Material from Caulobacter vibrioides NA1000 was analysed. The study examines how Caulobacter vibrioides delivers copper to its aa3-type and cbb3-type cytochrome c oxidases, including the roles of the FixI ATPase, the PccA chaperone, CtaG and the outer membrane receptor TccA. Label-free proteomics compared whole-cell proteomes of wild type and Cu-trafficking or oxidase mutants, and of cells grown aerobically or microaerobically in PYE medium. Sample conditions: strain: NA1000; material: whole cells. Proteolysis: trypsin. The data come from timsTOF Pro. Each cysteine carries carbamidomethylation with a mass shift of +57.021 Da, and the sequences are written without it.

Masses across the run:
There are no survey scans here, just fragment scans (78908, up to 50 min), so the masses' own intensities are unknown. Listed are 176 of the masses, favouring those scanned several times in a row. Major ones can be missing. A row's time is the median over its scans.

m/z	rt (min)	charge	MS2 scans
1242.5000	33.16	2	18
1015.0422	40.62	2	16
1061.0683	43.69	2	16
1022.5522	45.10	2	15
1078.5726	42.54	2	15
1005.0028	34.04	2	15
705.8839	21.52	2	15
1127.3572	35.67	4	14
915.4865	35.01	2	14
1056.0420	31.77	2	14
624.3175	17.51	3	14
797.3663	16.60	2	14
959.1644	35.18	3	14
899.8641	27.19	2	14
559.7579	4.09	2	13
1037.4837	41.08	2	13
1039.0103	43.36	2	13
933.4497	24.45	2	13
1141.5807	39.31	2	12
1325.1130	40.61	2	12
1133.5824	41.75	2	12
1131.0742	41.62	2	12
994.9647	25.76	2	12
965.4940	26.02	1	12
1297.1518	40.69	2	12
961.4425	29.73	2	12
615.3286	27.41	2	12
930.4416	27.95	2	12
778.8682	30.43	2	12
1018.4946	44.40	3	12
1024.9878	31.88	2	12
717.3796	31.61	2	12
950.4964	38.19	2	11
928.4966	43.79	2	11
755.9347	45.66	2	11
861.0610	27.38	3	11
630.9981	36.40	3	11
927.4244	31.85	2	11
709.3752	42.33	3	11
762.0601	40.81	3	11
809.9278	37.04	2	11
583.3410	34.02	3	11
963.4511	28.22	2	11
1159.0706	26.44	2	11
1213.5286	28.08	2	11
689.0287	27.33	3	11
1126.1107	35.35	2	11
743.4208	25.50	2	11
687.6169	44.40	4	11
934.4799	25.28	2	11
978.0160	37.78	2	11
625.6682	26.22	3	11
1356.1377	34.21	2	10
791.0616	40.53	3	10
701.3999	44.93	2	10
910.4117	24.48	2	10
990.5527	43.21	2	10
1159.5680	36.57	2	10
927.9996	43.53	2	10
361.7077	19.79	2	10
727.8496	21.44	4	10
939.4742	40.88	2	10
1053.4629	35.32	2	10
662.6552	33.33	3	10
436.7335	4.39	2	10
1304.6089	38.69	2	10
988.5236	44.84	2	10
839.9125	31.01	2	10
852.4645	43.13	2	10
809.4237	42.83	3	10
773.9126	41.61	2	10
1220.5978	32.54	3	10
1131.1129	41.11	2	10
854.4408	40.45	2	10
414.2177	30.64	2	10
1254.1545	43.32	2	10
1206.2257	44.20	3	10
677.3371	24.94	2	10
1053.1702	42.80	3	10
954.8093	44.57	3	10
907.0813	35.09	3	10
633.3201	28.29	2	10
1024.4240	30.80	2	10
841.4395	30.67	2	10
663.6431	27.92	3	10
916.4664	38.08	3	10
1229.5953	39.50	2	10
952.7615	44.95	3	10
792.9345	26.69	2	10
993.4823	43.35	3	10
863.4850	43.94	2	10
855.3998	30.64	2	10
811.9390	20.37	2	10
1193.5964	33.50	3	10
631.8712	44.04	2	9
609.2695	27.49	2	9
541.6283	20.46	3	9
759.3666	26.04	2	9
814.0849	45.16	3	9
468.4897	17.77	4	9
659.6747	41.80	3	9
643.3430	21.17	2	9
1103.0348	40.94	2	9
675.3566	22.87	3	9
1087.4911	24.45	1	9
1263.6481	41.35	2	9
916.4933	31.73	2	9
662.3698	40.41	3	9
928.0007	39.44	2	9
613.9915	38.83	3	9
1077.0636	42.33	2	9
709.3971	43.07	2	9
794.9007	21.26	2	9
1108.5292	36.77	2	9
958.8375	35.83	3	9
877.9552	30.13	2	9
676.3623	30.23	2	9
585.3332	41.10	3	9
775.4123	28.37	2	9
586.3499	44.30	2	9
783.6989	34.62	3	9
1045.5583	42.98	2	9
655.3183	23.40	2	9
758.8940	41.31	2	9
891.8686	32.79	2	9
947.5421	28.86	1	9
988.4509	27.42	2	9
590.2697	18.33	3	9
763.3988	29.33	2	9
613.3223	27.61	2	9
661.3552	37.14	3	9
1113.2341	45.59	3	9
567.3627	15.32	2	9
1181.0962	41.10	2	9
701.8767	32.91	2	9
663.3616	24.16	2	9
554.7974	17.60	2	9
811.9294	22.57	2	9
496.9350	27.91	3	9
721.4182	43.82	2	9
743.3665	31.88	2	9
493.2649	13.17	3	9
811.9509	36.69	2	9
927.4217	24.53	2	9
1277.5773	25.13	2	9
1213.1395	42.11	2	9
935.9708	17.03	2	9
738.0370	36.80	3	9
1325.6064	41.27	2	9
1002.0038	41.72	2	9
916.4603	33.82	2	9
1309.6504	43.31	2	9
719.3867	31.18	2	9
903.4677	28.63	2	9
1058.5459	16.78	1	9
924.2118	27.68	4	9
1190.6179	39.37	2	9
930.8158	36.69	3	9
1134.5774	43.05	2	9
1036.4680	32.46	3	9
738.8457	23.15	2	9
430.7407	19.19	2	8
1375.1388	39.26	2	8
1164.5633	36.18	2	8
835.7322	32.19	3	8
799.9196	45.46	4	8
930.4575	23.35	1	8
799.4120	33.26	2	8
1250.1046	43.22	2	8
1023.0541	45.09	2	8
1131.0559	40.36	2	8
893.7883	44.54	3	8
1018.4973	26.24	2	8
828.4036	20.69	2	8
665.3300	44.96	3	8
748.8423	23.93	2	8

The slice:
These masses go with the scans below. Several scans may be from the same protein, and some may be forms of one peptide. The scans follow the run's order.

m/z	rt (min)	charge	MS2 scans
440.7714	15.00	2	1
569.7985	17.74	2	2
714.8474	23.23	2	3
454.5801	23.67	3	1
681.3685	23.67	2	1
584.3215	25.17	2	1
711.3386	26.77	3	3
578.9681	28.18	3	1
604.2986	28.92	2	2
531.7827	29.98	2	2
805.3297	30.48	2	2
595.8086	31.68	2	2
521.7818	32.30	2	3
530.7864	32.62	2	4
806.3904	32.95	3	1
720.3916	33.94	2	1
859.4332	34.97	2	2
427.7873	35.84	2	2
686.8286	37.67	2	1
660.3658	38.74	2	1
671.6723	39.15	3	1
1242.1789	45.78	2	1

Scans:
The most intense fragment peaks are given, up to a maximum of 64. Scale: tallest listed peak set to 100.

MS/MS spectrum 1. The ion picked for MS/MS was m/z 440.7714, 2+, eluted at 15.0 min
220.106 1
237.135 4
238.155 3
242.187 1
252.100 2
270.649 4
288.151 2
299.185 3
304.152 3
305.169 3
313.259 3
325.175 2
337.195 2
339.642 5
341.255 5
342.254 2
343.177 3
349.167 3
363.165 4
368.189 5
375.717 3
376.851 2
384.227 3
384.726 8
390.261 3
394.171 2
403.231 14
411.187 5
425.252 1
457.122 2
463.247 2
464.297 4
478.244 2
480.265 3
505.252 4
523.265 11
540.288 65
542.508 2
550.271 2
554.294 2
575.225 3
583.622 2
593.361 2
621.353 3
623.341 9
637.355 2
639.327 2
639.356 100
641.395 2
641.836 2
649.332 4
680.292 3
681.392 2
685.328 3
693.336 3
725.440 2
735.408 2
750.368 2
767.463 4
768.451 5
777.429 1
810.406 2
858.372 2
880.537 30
Interpretation: LKVHVER (confidence 95%)
Protein: Nodulin-21 / CCC1-related protein (CCNA_00754, A0A0H3C5H0)
Marked peaks:
mz,ion
639.356,y_5
540.288,y_4
880.537,prec
403.231,y_3
523.265,y_4-NH3
341.255,b_3
464.297,KVHV internal
767.463,y_6
270.649,y_4²⁺
237.135,VH internal
384.227,y_6²⁺
313.259,a_3
621.353,y_5-H2O
375.717,y_6-NH3²⁺
242.187,b_2

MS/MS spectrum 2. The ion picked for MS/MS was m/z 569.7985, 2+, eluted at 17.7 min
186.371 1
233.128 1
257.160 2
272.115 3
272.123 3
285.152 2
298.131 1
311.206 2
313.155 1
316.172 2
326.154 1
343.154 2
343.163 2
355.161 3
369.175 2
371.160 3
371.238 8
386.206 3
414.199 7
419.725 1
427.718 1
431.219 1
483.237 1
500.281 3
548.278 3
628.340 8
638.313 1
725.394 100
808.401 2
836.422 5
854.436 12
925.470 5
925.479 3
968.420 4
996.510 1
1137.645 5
Interpretation: AAAAEPGAEPVR (confidence 99%)
Protein: SAM-dependent methyltransferase (CCNA_02530, A0A0H3CA07)
Marked peaks:
mz,ion
725.394,y_7
854.436,y_8
371.238,y_3
628.340,y_6
414.199,b_5
836.422,y_8-H2O
925.470,y_9
272.123,AAE internal
355.161,AEPG internal
500.281,y_4
343.163,AAAE internal
285.152,b_4
369.175,AAEP internal
257.160,y_2-NH3
996.510,y_10
427.718,y_8²⁺

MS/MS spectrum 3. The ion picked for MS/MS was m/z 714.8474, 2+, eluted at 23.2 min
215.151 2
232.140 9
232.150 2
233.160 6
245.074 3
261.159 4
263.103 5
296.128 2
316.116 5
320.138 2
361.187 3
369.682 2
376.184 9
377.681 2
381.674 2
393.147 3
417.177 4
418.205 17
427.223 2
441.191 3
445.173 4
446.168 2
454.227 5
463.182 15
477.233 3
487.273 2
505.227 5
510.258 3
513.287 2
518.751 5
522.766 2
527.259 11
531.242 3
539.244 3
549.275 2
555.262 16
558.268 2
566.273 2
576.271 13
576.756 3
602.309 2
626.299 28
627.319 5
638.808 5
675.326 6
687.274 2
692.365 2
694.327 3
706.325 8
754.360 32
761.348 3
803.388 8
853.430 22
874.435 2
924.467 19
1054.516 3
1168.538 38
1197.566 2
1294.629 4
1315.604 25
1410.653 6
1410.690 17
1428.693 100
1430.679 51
Interpretation: IFDEAVQAHGEGR (confidence 99%)
Protein: SAM-dependent methyltransferase (CCNA_02530, A0A0H3CA07)
Marked peaks:
mz,ion
1428.693,prec
1168.538,y_11
754.360,y_7
626.299,y_6
1315.604,y_12
853.430,y_8
924.467,y_9
418.205,y_4
555.262,y_5
463.182,FDEA internal
576.271,b_5
527.259,y_10²⁺
376.184,b_3
232.140,y_2
706.325,prec-NH3²⁺
803.388,b_7
675.326,b_6
316.116,DEA internal
505.227,b_4
263.103,FD internal
518.751,y_10-NH3²⁺
454.227,y_9-NH3²⁺
261.159,b_2
477.233,a_4
361.187,y_3
377.681,y_7²⁺
427.223,y_8²⁺
1197.566,b_11
874.435,b_8

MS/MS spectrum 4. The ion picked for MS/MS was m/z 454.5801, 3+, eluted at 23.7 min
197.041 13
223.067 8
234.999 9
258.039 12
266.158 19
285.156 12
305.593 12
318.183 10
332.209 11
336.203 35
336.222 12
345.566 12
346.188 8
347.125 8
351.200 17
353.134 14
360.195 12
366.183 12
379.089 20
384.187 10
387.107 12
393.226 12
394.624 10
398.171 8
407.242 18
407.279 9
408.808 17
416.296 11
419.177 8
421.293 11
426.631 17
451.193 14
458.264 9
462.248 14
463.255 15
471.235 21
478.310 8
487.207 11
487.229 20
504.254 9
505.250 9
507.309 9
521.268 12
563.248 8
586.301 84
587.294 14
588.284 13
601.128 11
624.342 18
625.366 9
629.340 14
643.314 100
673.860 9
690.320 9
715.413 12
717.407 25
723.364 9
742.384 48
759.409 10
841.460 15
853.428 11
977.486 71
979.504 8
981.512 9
Interpretation: NGIVHVVGPEQGR (confidence 99%)
Protein: 3-isopropylmalate dehydratase large subunit (leuC, B8GY66)
Marked peaks:
mz,ion
643.314,y_6
586.301,y_5
742.384,y_7
336.203,VHV internal
471.235,y_4-H2O
407.242,GIVH internal
624.342,y_12²⁺
841.460,y_8
285.156,b_3
360.195,y_3
393.226,HVVG internal
759.409,b_8-NH3
504.254,b_5-NH3

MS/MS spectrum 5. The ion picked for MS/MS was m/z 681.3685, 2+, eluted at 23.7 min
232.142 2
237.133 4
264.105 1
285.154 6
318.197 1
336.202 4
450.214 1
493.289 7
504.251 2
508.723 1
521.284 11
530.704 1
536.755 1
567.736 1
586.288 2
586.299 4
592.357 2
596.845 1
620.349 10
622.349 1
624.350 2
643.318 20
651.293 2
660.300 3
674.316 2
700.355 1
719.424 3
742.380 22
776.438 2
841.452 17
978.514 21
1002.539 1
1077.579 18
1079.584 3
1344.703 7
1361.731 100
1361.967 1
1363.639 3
The same neutral mass as scan 4, in a different charge state and at about the same time. The peaks in common include scan 4's b_3, y_5, y_6, y_7, y_8 and y_12²⁺.
Interpretation: NGIVHVVGPEQGR (confidence 99%)
Protein: 3-isopropylmalate dehydratase large subunit (leuC, B8GY66)
Marked peaks:
mz,ion
1361.731,prec
742.380,y_7
978.514,y_9
643.318,y_6
1077.579,y_10
841.452,y_8
521.284,b_5
620.349,b_6
493.289,a_5
285.154,b_3
586.299,y_5
237.133,VH internal
336.202,VHV internal
719.424,b_7
592.357,a_6
232.142,y_2
504.251,b_5-NH3
776.438,b_8
624.350,y_12²⁺
1002.539,b_10

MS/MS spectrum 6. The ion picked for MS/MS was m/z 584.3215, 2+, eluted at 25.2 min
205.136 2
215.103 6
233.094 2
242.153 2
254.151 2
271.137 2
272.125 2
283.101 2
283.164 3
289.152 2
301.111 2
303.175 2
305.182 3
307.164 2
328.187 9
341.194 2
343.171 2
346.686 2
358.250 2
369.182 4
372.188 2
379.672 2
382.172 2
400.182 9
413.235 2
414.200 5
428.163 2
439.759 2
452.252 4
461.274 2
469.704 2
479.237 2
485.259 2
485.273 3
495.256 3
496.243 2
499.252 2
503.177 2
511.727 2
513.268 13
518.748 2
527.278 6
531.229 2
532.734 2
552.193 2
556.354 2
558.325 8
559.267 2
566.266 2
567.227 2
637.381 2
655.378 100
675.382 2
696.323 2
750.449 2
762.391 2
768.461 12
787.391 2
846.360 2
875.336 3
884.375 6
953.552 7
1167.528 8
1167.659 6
Interpretation: VDGQLPPGVTGK (confidence 99%)
Protein: 3-isopropylmalate dehydratase large subunit (leuC, B8GY66)
Marked peaks:
mz,ion
655.378,y_7
513.268,b_5
768.461,y_8
400.182,b_4
558.325,y_6
953.552,y_10
215.103,b_2
414.200,DGQL internal
452.252,PPGVT internal
305.182,y_3
485.273,a_5
495.256,b_5-H2O
750.449,y_8-H2O
382.172,b_4-H2O
496.243,b_5-NH3
461.274,y_5
372.188,a_4
254.151,PGV internal
439.759,y_9-H2O²⁺
272.125,b_3

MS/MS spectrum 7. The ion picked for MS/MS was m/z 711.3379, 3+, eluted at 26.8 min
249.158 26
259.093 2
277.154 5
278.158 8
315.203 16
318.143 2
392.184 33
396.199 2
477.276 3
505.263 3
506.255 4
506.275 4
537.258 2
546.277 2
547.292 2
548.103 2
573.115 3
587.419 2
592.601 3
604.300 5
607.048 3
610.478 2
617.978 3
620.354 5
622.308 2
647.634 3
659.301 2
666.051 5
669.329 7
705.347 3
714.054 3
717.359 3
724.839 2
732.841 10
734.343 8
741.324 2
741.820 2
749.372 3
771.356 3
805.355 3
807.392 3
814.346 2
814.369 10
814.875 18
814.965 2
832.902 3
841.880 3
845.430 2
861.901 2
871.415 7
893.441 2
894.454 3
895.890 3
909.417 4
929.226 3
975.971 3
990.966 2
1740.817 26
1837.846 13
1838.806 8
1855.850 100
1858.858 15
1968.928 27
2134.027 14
Interpretation: YLDLYEEDGREEPAHPAK (confidence 99%)
Protein: DUF2199 domain-containing protein (CCNA_03290, A0A0H3CBZ4)
Marked peaks:
mz,ion
1855.850,y_16
392.184,b_3
1968.928,y_17
1740.817,y_15
249.158,a_2
814.875,y_14²⁺ iso1
315.203,y_3
1837.846,y_16-H2O
732.841,y_13²⁺
814.369,y_14²⁺
1838.806,y_16-NH3
277.154,b_2
620.354,y_6
909.417,b_15²⁺
506.275,y_5-NH3
505.263,b_4
975.971,y_17-H2O²⁺
805.355,b_13²⁺
861.901,y_15-H2O²⁺
659.301,y_12-H2O²⁺
259.093,EE internal
546.277,y_10²⁺

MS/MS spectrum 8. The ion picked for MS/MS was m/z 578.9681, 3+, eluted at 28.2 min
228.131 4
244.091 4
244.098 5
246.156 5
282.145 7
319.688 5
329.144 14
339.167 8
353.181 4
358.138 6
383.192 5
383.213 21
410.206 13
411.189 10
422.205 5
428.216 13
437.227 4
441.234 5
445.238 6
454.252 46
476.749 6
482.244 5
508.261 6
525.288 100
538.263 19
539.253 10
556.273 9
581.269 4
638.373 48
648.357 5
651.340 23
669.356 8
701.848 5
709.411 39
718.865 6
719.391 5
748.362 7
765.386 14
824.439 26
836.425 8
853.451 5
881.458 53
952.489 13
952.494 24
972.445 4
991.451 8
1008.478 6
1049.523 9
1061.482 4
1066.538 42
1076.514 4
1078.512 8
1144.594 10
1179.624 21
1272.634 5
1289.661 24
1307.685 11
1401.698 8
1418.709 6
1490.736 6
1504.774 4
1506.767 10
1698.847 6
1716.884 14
Interpretation: QVAEQLNAGDALAAHAR (confidence 99%)
Protein: Nodulin-21 / CCC1-related protein (CCNA_00754, A0A0H3C5H0)
Marked peaks:
mz,ion
525.288,y_5
881.458,y_9
638.373,y_6
454.252,y_4
1066.538,y_11
709.411,y_7
824.439,y_8
952.494,y_10
1289.661,y_13-H2O
651.340,b_6-H2O
383.213,y_3
1179.624,y_12
538.263,b_5-H2O
329.144,AEQ internal
765.386,b_7-H2O
410.206,b_4-H2O
428.216,b_4
1307.685,y_13
411.189,b_4-NH3
556.273,b_5
836.425,b_8-H2O
669.356,b_6
282.145,b_3-NH3
1418.709,y_14-H2O
508.261,y_5-NH3
718.865,y_14²⁺
1008.478,b_10-H2O
1490.736,y_15-NH3
358.138,NAGD internal
476.749,y_10²⁺
246.156,y_2
441.234,y_9²⁺
319.688,y_6²⁺
437.227,y_4-NH3
244.091,AGD internal
228.131,b_2

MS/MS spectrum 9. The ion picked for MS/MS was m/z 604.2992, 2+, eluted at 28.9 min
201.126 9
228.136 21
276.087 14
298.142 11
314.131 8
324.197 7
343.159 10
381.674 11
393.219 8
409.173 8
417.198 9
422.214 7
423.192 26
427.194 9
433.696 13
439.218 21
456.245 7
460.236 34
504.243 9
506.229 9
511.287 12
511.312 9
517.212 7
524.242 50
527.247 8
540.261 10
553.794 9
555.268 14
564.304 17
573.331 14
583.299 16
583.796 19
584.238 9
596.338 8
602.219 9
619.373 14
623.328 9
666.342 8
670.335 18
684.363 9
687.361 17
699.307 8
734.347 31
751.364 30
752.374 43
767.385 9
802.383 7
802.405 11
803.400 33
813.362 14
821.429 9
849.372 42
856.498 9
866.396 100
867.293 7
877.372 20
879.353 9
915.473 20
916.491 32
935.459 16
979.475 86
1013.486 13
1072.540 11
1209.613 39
Interpretation: QVLDNLTM[+15.9949]EK via the M+1 peak (confidence 65%); else Q[+0.9840]VLDNLTM[+15.9949]EK (confidence 20%)
Protein: Keratin, type I cytoskeletal 9 (KRT9, P35527, Homo sapiens) (or a close relative), a common contaminant
Marked peaks, taking the likeliest candidate:
mz,ion
866.396,y_7
979.475,y_8
524.242,y_4
752.374,y_6 iso1
849.372,y_7-NH3
734.347,y_6-NH3
751.364,y_6
423.192,y_3
228.136,b_2
439.218,b_4-NH3
915.473,y_8-CH4SO
433.696,y_7²⁺
343.159,LDN internal
506.229,y_4-H2O
767.385,b_7-NH3
666.342,b_6-NH3
456.245,b_4
324.197,b_3-NH3

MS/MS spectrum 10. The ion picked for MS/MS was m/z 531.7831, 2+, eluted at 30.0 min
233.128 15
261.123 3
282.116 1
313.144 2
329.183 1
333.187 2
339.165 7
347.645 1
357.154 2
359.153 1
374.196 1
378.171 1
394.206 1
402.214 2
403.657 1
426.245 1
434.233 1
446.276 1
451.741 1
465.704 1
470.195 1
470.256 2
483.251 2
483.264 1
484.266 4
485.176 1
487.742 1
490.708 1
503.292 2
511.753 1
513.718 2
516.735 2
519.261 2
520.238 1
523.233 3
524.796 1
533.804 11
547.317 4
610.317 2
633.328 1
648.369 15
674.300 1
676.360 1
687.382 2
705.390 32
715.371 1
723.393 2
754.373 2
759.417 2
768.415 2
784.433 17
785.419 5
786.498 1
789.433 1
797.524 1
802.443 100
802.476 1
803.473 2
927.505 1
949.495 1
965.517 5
Interpretation: PYPGTTLGTR (confidence 99%)
Protein: DUF2199 domain-containing protein (CCNA_03290, A0A0H3CBZ4)
Marked peaks:
mz,ion
802.443,y_8
705.390,y_7
784.433,y_8-H2O
648.369,y_6
233.128,a_2
785.419,y_8-NH3
965.517,y_9
547.317,y_5
261.123,b_2
687.382,y_7-H2O
333.187,y_3
483.251,y_9²⁺
446.276,y_4

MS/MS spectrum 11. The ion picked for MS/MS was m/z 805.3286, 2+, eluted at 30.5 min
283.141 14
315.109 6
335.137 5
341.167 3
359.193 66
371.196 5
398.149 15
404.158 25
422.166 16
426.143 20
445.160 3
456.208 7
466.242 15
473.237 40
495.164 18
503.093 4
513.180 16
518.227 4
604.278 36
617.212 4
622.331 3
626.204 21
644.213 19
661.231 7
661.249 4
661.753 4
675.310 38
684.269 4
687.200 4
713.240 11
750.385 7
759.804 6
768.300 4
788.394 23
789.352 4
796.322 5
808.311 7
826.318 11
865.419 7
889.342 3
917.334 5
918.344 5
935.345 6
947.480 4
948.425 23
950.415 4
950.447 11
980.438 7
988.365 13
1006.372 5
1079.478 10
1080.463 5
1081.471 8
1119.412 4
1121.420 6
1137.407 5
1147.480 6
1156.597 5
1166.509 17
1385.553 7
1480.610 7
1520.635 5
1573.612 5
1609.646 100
Interpretation: EPGCSMCLAMNPDK (confidence 99%)
Protein: 3-isopropylmalate dehydratase large subunit (leuC, B8GY66)
Marked peaks:
mz,ion
1609.646,prec
359.193,y_3
473.237,y_4
675.310,y_6
604.278,y_5
948.425,y_8
788.394,y_7
426.143,b_4-H2O
644.213,b_6-H2O
1166.509,y_10
513.180,b_5-H2O
988.365,b_9-H2O
1079.478,y_9
1480.610,y_13
456.208,y_4-NH3
935.345,b_8
1006.372,b_9
1137.407,b_10
918.344,b_8-H2O iso1
796.322,prec-H2O²⁺
917.334,b_8-H2O
1119.412,b_10-H2O
Apparently also in the isolation window: IQEM[+15.9949]LDDQGVYAGR/2 at m/z 805.88, with b_3 371.196, y_4 466.242, b_4 518.227, y_6 622.331, y_7 750.385, y_8 865.419, y_9 980.438

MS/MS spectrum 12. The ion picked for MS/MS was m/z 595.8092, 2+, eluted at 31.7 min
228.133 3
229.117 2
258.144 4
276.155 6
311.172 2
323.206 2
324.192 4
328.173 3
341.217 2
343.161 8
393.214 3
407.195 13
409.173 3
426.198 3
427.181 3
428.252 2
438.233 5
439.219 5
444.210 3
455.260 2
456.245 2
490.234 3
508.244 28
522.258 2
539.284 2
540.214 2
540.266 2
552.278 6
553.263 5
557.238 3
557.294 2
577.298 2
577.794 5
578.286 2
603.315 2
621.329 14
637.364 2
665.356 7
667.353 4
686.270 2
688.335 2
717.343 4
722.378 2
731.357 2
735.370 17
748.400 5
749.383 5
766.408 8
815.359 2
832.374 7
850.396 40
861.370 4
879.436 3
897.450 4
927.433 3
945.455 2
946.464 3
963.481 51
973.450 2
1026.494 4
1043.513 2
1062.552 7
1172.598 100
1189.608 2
Interpretation: QVLDNLTMEK (confidence 99%)
Protein: Keratin, type I cytoskeletal 9 (KRT9, P35527, Homo sapiens) (or a close relative), a common contaminant
Marked peaks:
mz,ion
963.481,y_8
850.396,y_7
508.244,y_4
735.370,y_6
621.329,y_5
407.195,y_3
766.408,b_7-H2O
343.161,LDN internal
665.356,b_6-H2O
1062.552,y_9
276.155,y_2
552.278,b_5-H2O
438.233,b_4-H2O
553.263,b_5-NH3
439.219,b_4-NH3
897.450,b_8-H2O
258.144,y_2-H2O
1026.494,b_9-H2O
324.192,b_3-NH3
444.210,DNLT internal
490.234,y_4-H2O
946.464,y_8-NH3
228.133,b_2
603.315,y_5-H2O
456.245,b_4
229.117,LD internal
323.206,b_3-H2O
428.252,a_4
341.217,b_3

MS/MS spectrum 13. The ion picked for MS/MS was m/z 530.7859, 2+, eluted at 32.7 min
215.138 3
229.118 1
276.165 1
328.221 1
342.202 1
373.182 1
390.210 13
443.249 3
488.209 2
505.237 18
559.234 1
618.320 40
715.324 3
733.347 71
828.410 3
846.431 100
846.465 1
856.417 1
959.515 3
Interpretation: TLLDIDNTR (confidence 99%)
Protein: Keratin, type I cytoskeletal 9 (KRT9, P35527, Homo sapiens) (or a close relative), a common contaminant
Marked peaks:
mz,ion
846.431,y_7
733.347,y_6
618.320,y_5
505.237,y_4
390.210,y_3
215.138,b_2
443.249,b_4
959.515,y_8
488.209,y_4-NH3
328.221,b_3
373.182,y_3-NH3
342.202,LLD internal
276.165,y_2
229.118,LD internal

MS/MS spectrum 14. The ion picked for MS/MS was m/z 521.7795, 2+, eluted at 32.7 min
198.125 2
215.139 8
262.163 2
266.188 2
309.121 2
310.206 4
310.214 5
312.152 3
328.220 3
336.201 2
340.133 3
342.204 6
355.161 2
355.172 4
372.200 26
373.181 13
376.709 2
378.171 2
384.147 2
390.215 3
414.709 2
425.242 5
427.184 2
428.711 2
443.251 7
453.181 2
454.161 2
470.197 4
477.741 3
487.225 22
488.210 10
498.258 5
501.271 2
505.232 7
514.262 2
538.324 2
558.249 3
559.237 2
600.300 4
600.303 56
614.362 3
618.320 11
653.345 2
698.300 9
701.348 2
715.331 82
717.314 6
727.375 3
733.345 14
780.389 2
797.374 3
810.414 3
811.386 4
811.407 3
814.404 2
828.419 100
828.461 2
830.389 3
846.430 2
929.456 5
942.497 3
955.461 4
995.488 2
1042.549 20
Compared with scan 13, the neutral mass is about 18.01 Da lighter. The peaks in common include that scan's b_2, b_3 and b_4. Shifted by that mass: that scan's y_3 to 372.200, y_4 to 487.225, y_5 to 600.303, y_6 to 715.331, y_7 to 828.419.
Interpretation: TLLDIDNT[-18.0106]R (confidence 80%); else TLLDID[-18.0106]NTR (confidence 5%)
Protein: Keratin, type I cytoskeletal 9 (KRT9, P35527, Homo sapiens) (or a close relative), a common contaminant
Marked peaks, taking the likeliest candidate:
mz,ion
828.419,y_7
715.331,y_6
600.303,y_5
372.200,y_3
487.225,y_4
1042.549,prec
698.300,y_6-NH3
215.139,b_2
443.251,b_4
342.204,LLD internal
425.242,b_4-H2O
310.214,b_3-H2O
470.197,y_4-NH3
811.386,y_7-NH3
355.172,y_3-NH3
328.220,b_3
810.414,y_7-H2O
653.345,b_6-H2O
414.709,y_7²⁺
538.324,b_5-H2O

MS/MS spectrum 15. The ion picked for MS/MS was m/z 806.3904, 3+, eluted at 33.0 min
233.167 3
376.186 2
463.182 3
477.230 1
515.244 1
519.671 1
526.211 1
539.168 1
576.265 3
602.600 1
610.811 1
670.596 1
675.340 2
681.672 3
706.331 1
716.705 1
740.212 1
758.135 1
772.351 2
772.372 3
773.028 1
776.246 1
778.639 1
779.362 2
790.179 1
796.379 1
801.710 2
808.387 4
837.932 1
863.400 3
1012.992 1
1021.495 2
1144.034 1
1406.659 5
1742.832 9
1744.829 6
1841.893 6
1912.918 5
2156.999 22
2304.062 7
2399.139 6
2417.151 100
Relative to scan 3, the neutral mass is about 988.47 Da heavier. Shared peaks include that scan's b_3, b_5 and b_6. Moved by the same mass, divided by the ion's charge: scan 3's y_4 to 1406.659 (y_13 here), y_7 to 1742.832 (y_16 here), y_8 to 1841.893 (y_17 here), y_9 to 1912.918 (y_18 here), y_10²⁺ to 1021.495 (y_19²⁺ here).
Interpretation: IFDEAVQAHGEGRLDEAEAGFR (confidence 90%)
Protein: SAM-dependent methyltransferase (CCNA_02530, A0A0H3CA07)
Marked peaks:
mz,ion
2417.151,prec
2156.999,y_20
1742.832,y_16
2304.062,y_21
1841.893,y_17
1912.918,y_18
1406.659,y_13
772.372,y_14²⁺
576.265,b_5
463.182,FDEA internal
863.400,y_16-NH3²⁺
233.167,a_2
779.362,y_7
376.186,b_3
1021.495,y_19²⁺
675.340,b_6
610.811,y_11²⁺
1012.992,y_19-NH3²⁺
1144.034,y_21-NH3²⁺

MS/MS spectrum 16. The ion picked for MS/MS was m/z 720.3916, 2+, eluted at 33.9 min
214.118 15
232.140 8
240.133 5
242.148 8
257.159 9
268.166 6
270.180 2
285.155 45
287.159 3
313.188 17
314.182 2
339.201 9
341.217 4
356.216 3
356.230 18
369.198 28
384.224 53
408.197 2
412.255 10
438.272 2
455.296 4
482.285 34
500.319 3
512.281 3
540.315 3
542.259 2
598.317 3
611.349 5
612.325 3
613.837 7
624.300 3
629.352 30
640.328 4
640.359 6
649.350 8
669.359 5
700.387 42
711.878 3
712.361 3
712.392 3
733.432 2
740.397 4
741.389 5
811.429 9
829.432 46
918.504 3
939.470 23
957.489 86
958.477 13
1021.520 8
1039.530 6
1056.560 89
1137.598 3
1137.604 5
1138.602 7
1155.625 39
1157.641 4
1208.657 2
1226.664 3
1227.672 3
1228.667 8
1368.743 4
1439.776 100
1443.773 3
Interpretation: AAAAVVQEAFLHGR (confidence 99%)
Protein: 3-isopropylmalate dehydratase large subunit (leuC, B8GY66)
Marked peaks:
mz,ion
1439.776,prec
1056.560,y_9
957.489,y_8
384.224,b_5
829.432,y_7
285.155,b_4
700.387,y_6
1155.625,y_10
482.285,y_4
629.352,y_5
369.198,y_3
939.470,y_8-H2O
356.230,a_5
313.188,AAAV internal
214.118,b_3
257.159,a_4
811.429,b_9
242.148,AAV internal
649.350,y_12²⁺
232.140,y_2
1138.602,y_10-NH3
613.837,y_11²⁺
1039.530,y_9-NH3
611.349,b_7
1137.604,y_10-H2O
740.397,b_8
1368.743,y_13
341.217,AAVV internal
612.325,y_5-NH3
1227.672,y_11 iso1
711.878,prec-NH3²⁺
1226.664,y_11
270.180,AVV internal
1208.657,b_12

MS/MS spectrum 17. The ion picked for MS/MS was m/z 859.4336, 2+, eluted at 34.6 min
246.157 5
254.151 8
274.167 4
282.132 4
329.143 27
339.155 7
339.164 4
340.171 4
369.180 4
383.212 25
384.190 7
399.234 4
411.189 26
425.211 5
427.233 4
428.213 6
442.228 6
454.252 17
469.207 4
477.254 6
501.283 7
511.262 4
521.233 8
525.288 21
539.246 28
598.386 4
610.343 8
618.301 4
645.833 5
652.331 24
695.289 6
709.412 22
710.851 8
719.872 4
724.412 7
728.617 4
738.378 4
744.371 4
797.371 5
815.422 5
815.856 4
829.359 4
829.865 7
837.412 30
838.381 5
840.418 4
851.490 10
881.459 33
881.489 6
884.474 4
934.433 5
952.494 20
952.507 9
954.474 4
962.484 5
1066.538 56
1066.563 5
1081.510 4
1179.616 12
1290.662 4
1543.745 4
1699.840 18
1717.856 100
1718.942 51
Compared with scan 8, this peptide measures about 17.03 Da lighter. Recurring here: that scan's y_3, y_4, y_5, y_7, y_9, y_10, y_11 and y_12. Shifted by that mass: scan 8's b_4 to 411.189, b_5 to 539.246, b_6 to 652.331.
Interpretation: [-17.0265]-QVAEQLNAGDALAAHAR (confidence 99%)
Protein: Nodulin-21 / CCC1-related protein (CCNA_00754, A0A0H3C5H0)
Marked peaks:
mz,ion
1717.856,prec
1066.538,y_11
881.459,y_9
837.412,b_8
539.246,b_5
329.143,AEQ internal
411.189,b_4
383.212,y_3
652.331,b_6
709.412,y_7
525.288,y_5
952.494,y_10
454.252,y_4
1179.616,y_12
521.233,b_5-H2O
254.151,a_3
428.213,VAEQ internal
442.228,AEQL internal
645.833,y_13-NH3²⁺
246.157,y_2
1543.745,b_16
1290.662,y_13-NH3
427.233,QLNA internal

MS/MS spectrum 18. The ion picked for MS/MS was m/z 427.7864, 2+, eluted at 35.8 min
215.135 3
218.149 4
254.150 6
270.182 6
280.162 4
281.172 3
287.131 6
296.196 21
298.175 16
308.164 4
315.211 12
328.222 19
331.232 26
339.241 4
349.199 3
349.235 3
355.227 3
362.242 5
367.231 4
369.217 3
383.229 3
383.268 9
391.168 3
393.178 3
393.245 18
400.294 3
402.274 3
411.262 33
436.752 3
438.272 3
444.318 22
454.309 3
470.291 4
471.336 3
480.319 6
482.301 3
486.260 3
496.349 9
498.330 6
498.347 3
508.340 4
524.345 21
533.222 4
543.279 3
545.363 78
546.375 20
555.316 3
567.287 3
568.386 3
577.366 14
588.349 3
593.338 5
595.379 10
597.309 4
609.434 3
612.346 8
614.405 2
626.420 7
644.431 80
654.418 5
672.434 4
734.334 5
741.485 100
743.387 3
Interpretation: LPVTLLAK (confidence 90%)
Protein: CDP-diacylglycerol--glycerol-3-phosphate 3-phosphatidyltransferase (CCNA_03002, A0A0H3CAH8)
Marked peaks:
mz,ion
741.485,y_7
644.431,y_6
545.363,y_5
411.262,b_4
331.232,y_3
444.318,y_4
524.345,b_5
328.222,TLL internal
393.245,b_4-H2O
298.175,PVT internal
595.379,PVTLLA internal
496.349,a_5
626.420,y_6-H2O
362.242,y_7-H2O²⁺
218.149,y_2

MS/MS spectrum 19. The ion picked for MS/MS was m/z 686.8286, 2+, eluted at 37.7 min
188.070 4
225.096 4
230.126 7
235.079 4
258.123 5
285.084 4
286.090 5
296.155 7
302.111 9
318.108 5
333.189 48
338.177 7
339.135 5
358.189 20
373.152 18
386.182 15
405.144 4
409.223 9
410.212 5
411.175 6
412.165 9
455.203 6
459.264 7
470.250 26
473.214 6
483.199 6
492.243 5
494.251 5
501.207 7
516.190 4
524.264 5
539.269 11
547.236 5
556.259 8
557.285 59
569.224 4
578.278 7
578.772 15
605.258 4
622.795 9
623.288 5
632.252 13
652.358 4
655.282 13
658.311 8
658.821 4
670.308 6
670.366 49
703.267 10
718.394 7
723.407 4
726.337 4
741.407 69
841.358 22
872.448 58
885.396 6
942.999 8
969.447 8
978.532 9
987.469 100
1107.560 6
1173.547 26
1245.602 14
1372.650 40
Interpretation: GAAWDMALSHWK (confidence 99%)
Protein: 3-isopropylmalate dehydratase large subunit (leuC, B8GY66)
Marked peaks:
mz,ion
987.469,y_8
741.407,y_6
557.285,y_4
872.448,y_7
670.366,y_5
333.189,y_2
1372.650,prec
1173.547,y_9
470.250,y_3
358.189,a_4
373.152,AWD internal
578.772,y_9-NH3²⁺
386.182,b_4
632.252,b_6
539.269,y_4-H2O
302.111,WD internal
622.795,y_10²⁺
658.311,y_11²⁺
969.447,y_8-H2O
578.278,y_9-H2O²⁺
230.126,AW-CO internal
501.207,b_5
483.199,b_5-H2O
411.175,SHW internal
885.396,b_9-H2O
473.214,a_5
524.264,LSHW internal
258.123,AW internal
225.096,SH internal
652.358,y_5-H2O

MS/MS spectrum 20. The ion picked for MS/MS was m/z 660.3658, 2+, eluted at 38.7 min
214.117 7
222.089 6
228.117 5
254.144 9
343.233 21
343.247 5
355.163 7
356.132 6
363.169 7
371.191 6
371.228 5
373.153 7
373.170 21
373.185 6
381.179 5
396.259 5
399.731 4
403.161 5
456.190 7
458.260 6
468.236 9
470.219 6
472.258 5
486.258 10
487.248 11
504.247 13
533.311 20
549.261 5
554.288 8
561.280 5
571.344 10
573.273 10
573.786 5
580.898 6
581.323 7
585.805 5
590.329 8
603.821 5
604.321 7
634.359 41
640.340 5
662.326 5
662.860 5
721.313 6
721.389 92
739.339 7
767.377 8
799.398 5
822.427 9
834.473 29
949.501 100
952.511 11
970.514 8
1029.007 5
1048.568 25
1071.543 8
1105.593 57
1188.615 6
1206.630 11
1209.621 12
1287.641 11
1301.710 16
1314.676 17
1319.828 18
Interpretation: LTGVDLSTAMLAK (confidence 99%)
Protein: SAM-dependent methyltransferase (CCNA_02530, A0A0H3CA07)
Marked peaks:
mz,ion
949.501,y_9
721.389,y_7
1105.593,y_11
634.359,y_6
834.473,y_8
1048.568,y_10
343.233,a_4
373.170,TGVD internal
533.311,y_5
1206.630,y_12
486.258,b_5
604.321,y_12²⁺ iso1
581.323,b_6-H2O
1188.615,y_12-H2O
458.260,a_5
371.228,b_4
603.821,y_12²⁺

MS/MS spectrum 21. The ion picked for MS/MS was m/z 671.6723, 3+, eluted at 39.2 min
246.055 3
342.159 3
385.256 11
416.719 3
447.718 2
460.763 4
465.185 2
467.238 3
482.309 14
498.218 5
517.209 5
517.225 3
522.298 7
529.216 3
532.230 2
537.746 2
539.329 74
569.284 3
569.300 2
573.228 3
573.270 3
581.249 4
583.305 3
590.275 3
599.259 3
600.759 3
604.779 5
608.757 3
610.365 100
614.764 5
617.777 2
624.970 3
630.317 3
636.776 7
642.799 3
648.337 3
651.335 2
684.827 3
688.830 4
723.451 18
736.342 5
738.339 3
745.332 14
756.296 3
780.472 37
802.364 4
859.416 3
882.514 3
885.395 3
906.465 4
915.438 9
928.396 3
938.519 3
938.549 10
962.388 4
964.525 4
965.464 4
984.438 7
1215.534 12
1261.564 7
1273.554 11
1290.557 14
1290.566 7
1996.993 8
Interpretation: FTHMLDLGCGTGLAGPPLR (confidence 99%)
Protein: SAM-dependent methyltransferase (CCNA_02530, A0A0H3CA07)
Marked peaks:
mz,ion
610.365,y_6
539.329,y_5
780.472,y_8
723.451,y_7
482.309,y_4
745.332,b_6
1290.557,b_12
1215.534,b_11-H2O
385.256,y_3
938.549,y_10
915.438,b_8
636.776,b_12-H2O²⁺
522.298,y_5-NH3
517.225,b_4
569.300,y_12-H2O²⁺

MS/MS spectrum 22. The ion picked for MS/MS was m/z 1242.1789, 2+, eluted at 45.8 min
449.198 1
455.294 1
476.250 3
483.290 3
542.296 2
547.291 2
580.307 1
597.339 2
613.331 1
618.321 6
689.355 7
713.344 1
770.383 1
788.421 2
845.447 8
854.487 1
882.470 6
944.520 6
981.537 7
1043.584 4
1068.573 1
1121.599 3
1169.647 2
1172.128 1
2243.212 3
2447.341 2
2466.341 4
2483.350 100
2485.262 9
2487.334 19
Interpretation: AAVLGANDGIVSTASLVVGVAAAEATR (confidence 99%)
Protein: Nodulin-21 / CCC1-related protein (CCNA_00754, A0A0H3C5H0)
Marked peaks:
mz,ion
2483.350,prec
845.447,y_9
981.537,b_11
689.355,y_7
618.321,y_6
944.520,y_10
882.470,b_10
1043.584,y_11
476.250,y_4
483.290,b_6
1121.599,y_24²⁺
547.291,y_5
788.421,y_8
597.339,b_7
1068.573,b_12
580.307,b_7-NH3

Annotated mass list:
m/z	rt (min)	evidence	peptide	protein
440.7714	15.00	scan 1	LKVHVER	Nodulin-21 / CCC1-related protein (A0A0H3C5H0)
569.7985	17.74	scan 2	AAAAEPGAEPVR	SAM-dependent methyltransferase (A0A0H3CA07)
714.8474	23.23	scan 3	IFDEAVQAHGEGR	SAM-dependent methyltransferase (A0A0H3CA07)
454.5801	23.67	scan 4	NGIVHVVGPEQGR	leuC
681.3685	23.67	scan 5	NGIVHVVGPEQGR	leuC
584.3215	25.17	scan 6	VDGQLPPGVTGK	leuC
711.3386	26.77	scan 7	YLDLYEEDGREEPAHPAK	DUF2199 domain-containing protein (A0A0H3CBZ4)
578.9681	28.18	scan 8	QVAEQLNAGDALAAHAR	Nodulin-21 / CCC1-related protein (A0A0H3C5H0)
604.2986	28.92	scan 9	QVLDNLTM[+15.9949]EK via the M+1 peak (uncertain)	KRT9 of Homo sapiens (or a close relative), a contaminant
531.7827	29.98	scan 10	PYPGTTLGTR	DUF2199 domain-containing protein (A0A0H3CBZ4)
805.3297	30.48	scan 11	EPGCSMCLAMNPDK	leuC
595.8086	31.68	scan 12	QVLDNLTMEK	KRT9 of Homo sapiens (or a close relative), a contaminant
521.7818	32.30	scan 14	TLLDIDNT[-18.0106]R (site uncertain)	KRT9 of Homo sapiens (or a close relative), a contaminant
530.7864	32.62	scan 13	TLLDIDNTR	KRT9 of Homo sapiens (or a close relative), a contaminant
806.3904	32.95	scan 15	IFDEAVQAHGEGRLDEAEAGFR	SAM-dependent methyltransferase (A0A0H3CA07)
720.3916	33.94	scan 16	AAAAVVQEAFLHGR	leuC
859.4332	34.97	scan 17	[-17.0265]-QVAEQLNAGDALAAHAR	Nodulin-21 / CCC1-related protein (A0A0H3C5H0)
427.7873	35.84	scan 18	LPVTLLAK	CDP-diacylglycerol--glycerol-3-phosphate 3-phosphatidyltransferase (A0A0H3CAH8)
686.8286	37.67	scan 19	GAAWDMALSHWK	leuC
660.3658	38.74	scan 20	LTGVDLSTAMLAK	SAM-dependent methyltransferase (A0A0H3CA07)
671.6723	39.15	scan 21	FTHMLDLGCGTGLAGPPLR	SAM-dependent methyltransferase (A0A0H3CA07)
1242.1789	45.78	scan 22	AAVLGANDGIVSTASLVVGVAAAEATR	Nodulin-21 / CCC1-related protein (A0A0H3C5H0)

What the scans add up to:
- Scans 1, 8, 17 and 22: 3 peptides of Nodulin-21 / CCC1-related protein (CCNA_00754, A0A0H3C5H0). These scans cover residues 4-10, 21-47 and 118-134 of its 233 residues.
- Scans 2, 3, 15, 20 and 21: 5 peptides of SAM-dependent methyltransferase (CCNA_02530, A0A0H3CA07). These scans cover residues 9-30, 65-76, 241-259 and 265-277 of its 401 residues.
- Scans 4, 5, 6, 11, 16 and 19: 5 peptides of 3-isopropylmalate dehydratase large subunit (leuC, B8GY66). These scans cover residues 108-120, 173-184, 255-266, 360-373 and 412-425 of its 479 residues.
- Scans 7 and 10: 2 peptides of DUF2199 domain-containing protein (CCNA_03290, A0A0H3CBZ4). These scans cover residues 79-96 and 103-112 of its 158 residues.
- Scans 9, 12, 13 and 14: 2 peptides of Keratin, type I cytoskeletal 9 (KRT9, P35527, Homo sapiens), a common contaminant. These scans cover residues 225-233 and 262-271 of its 623 residues.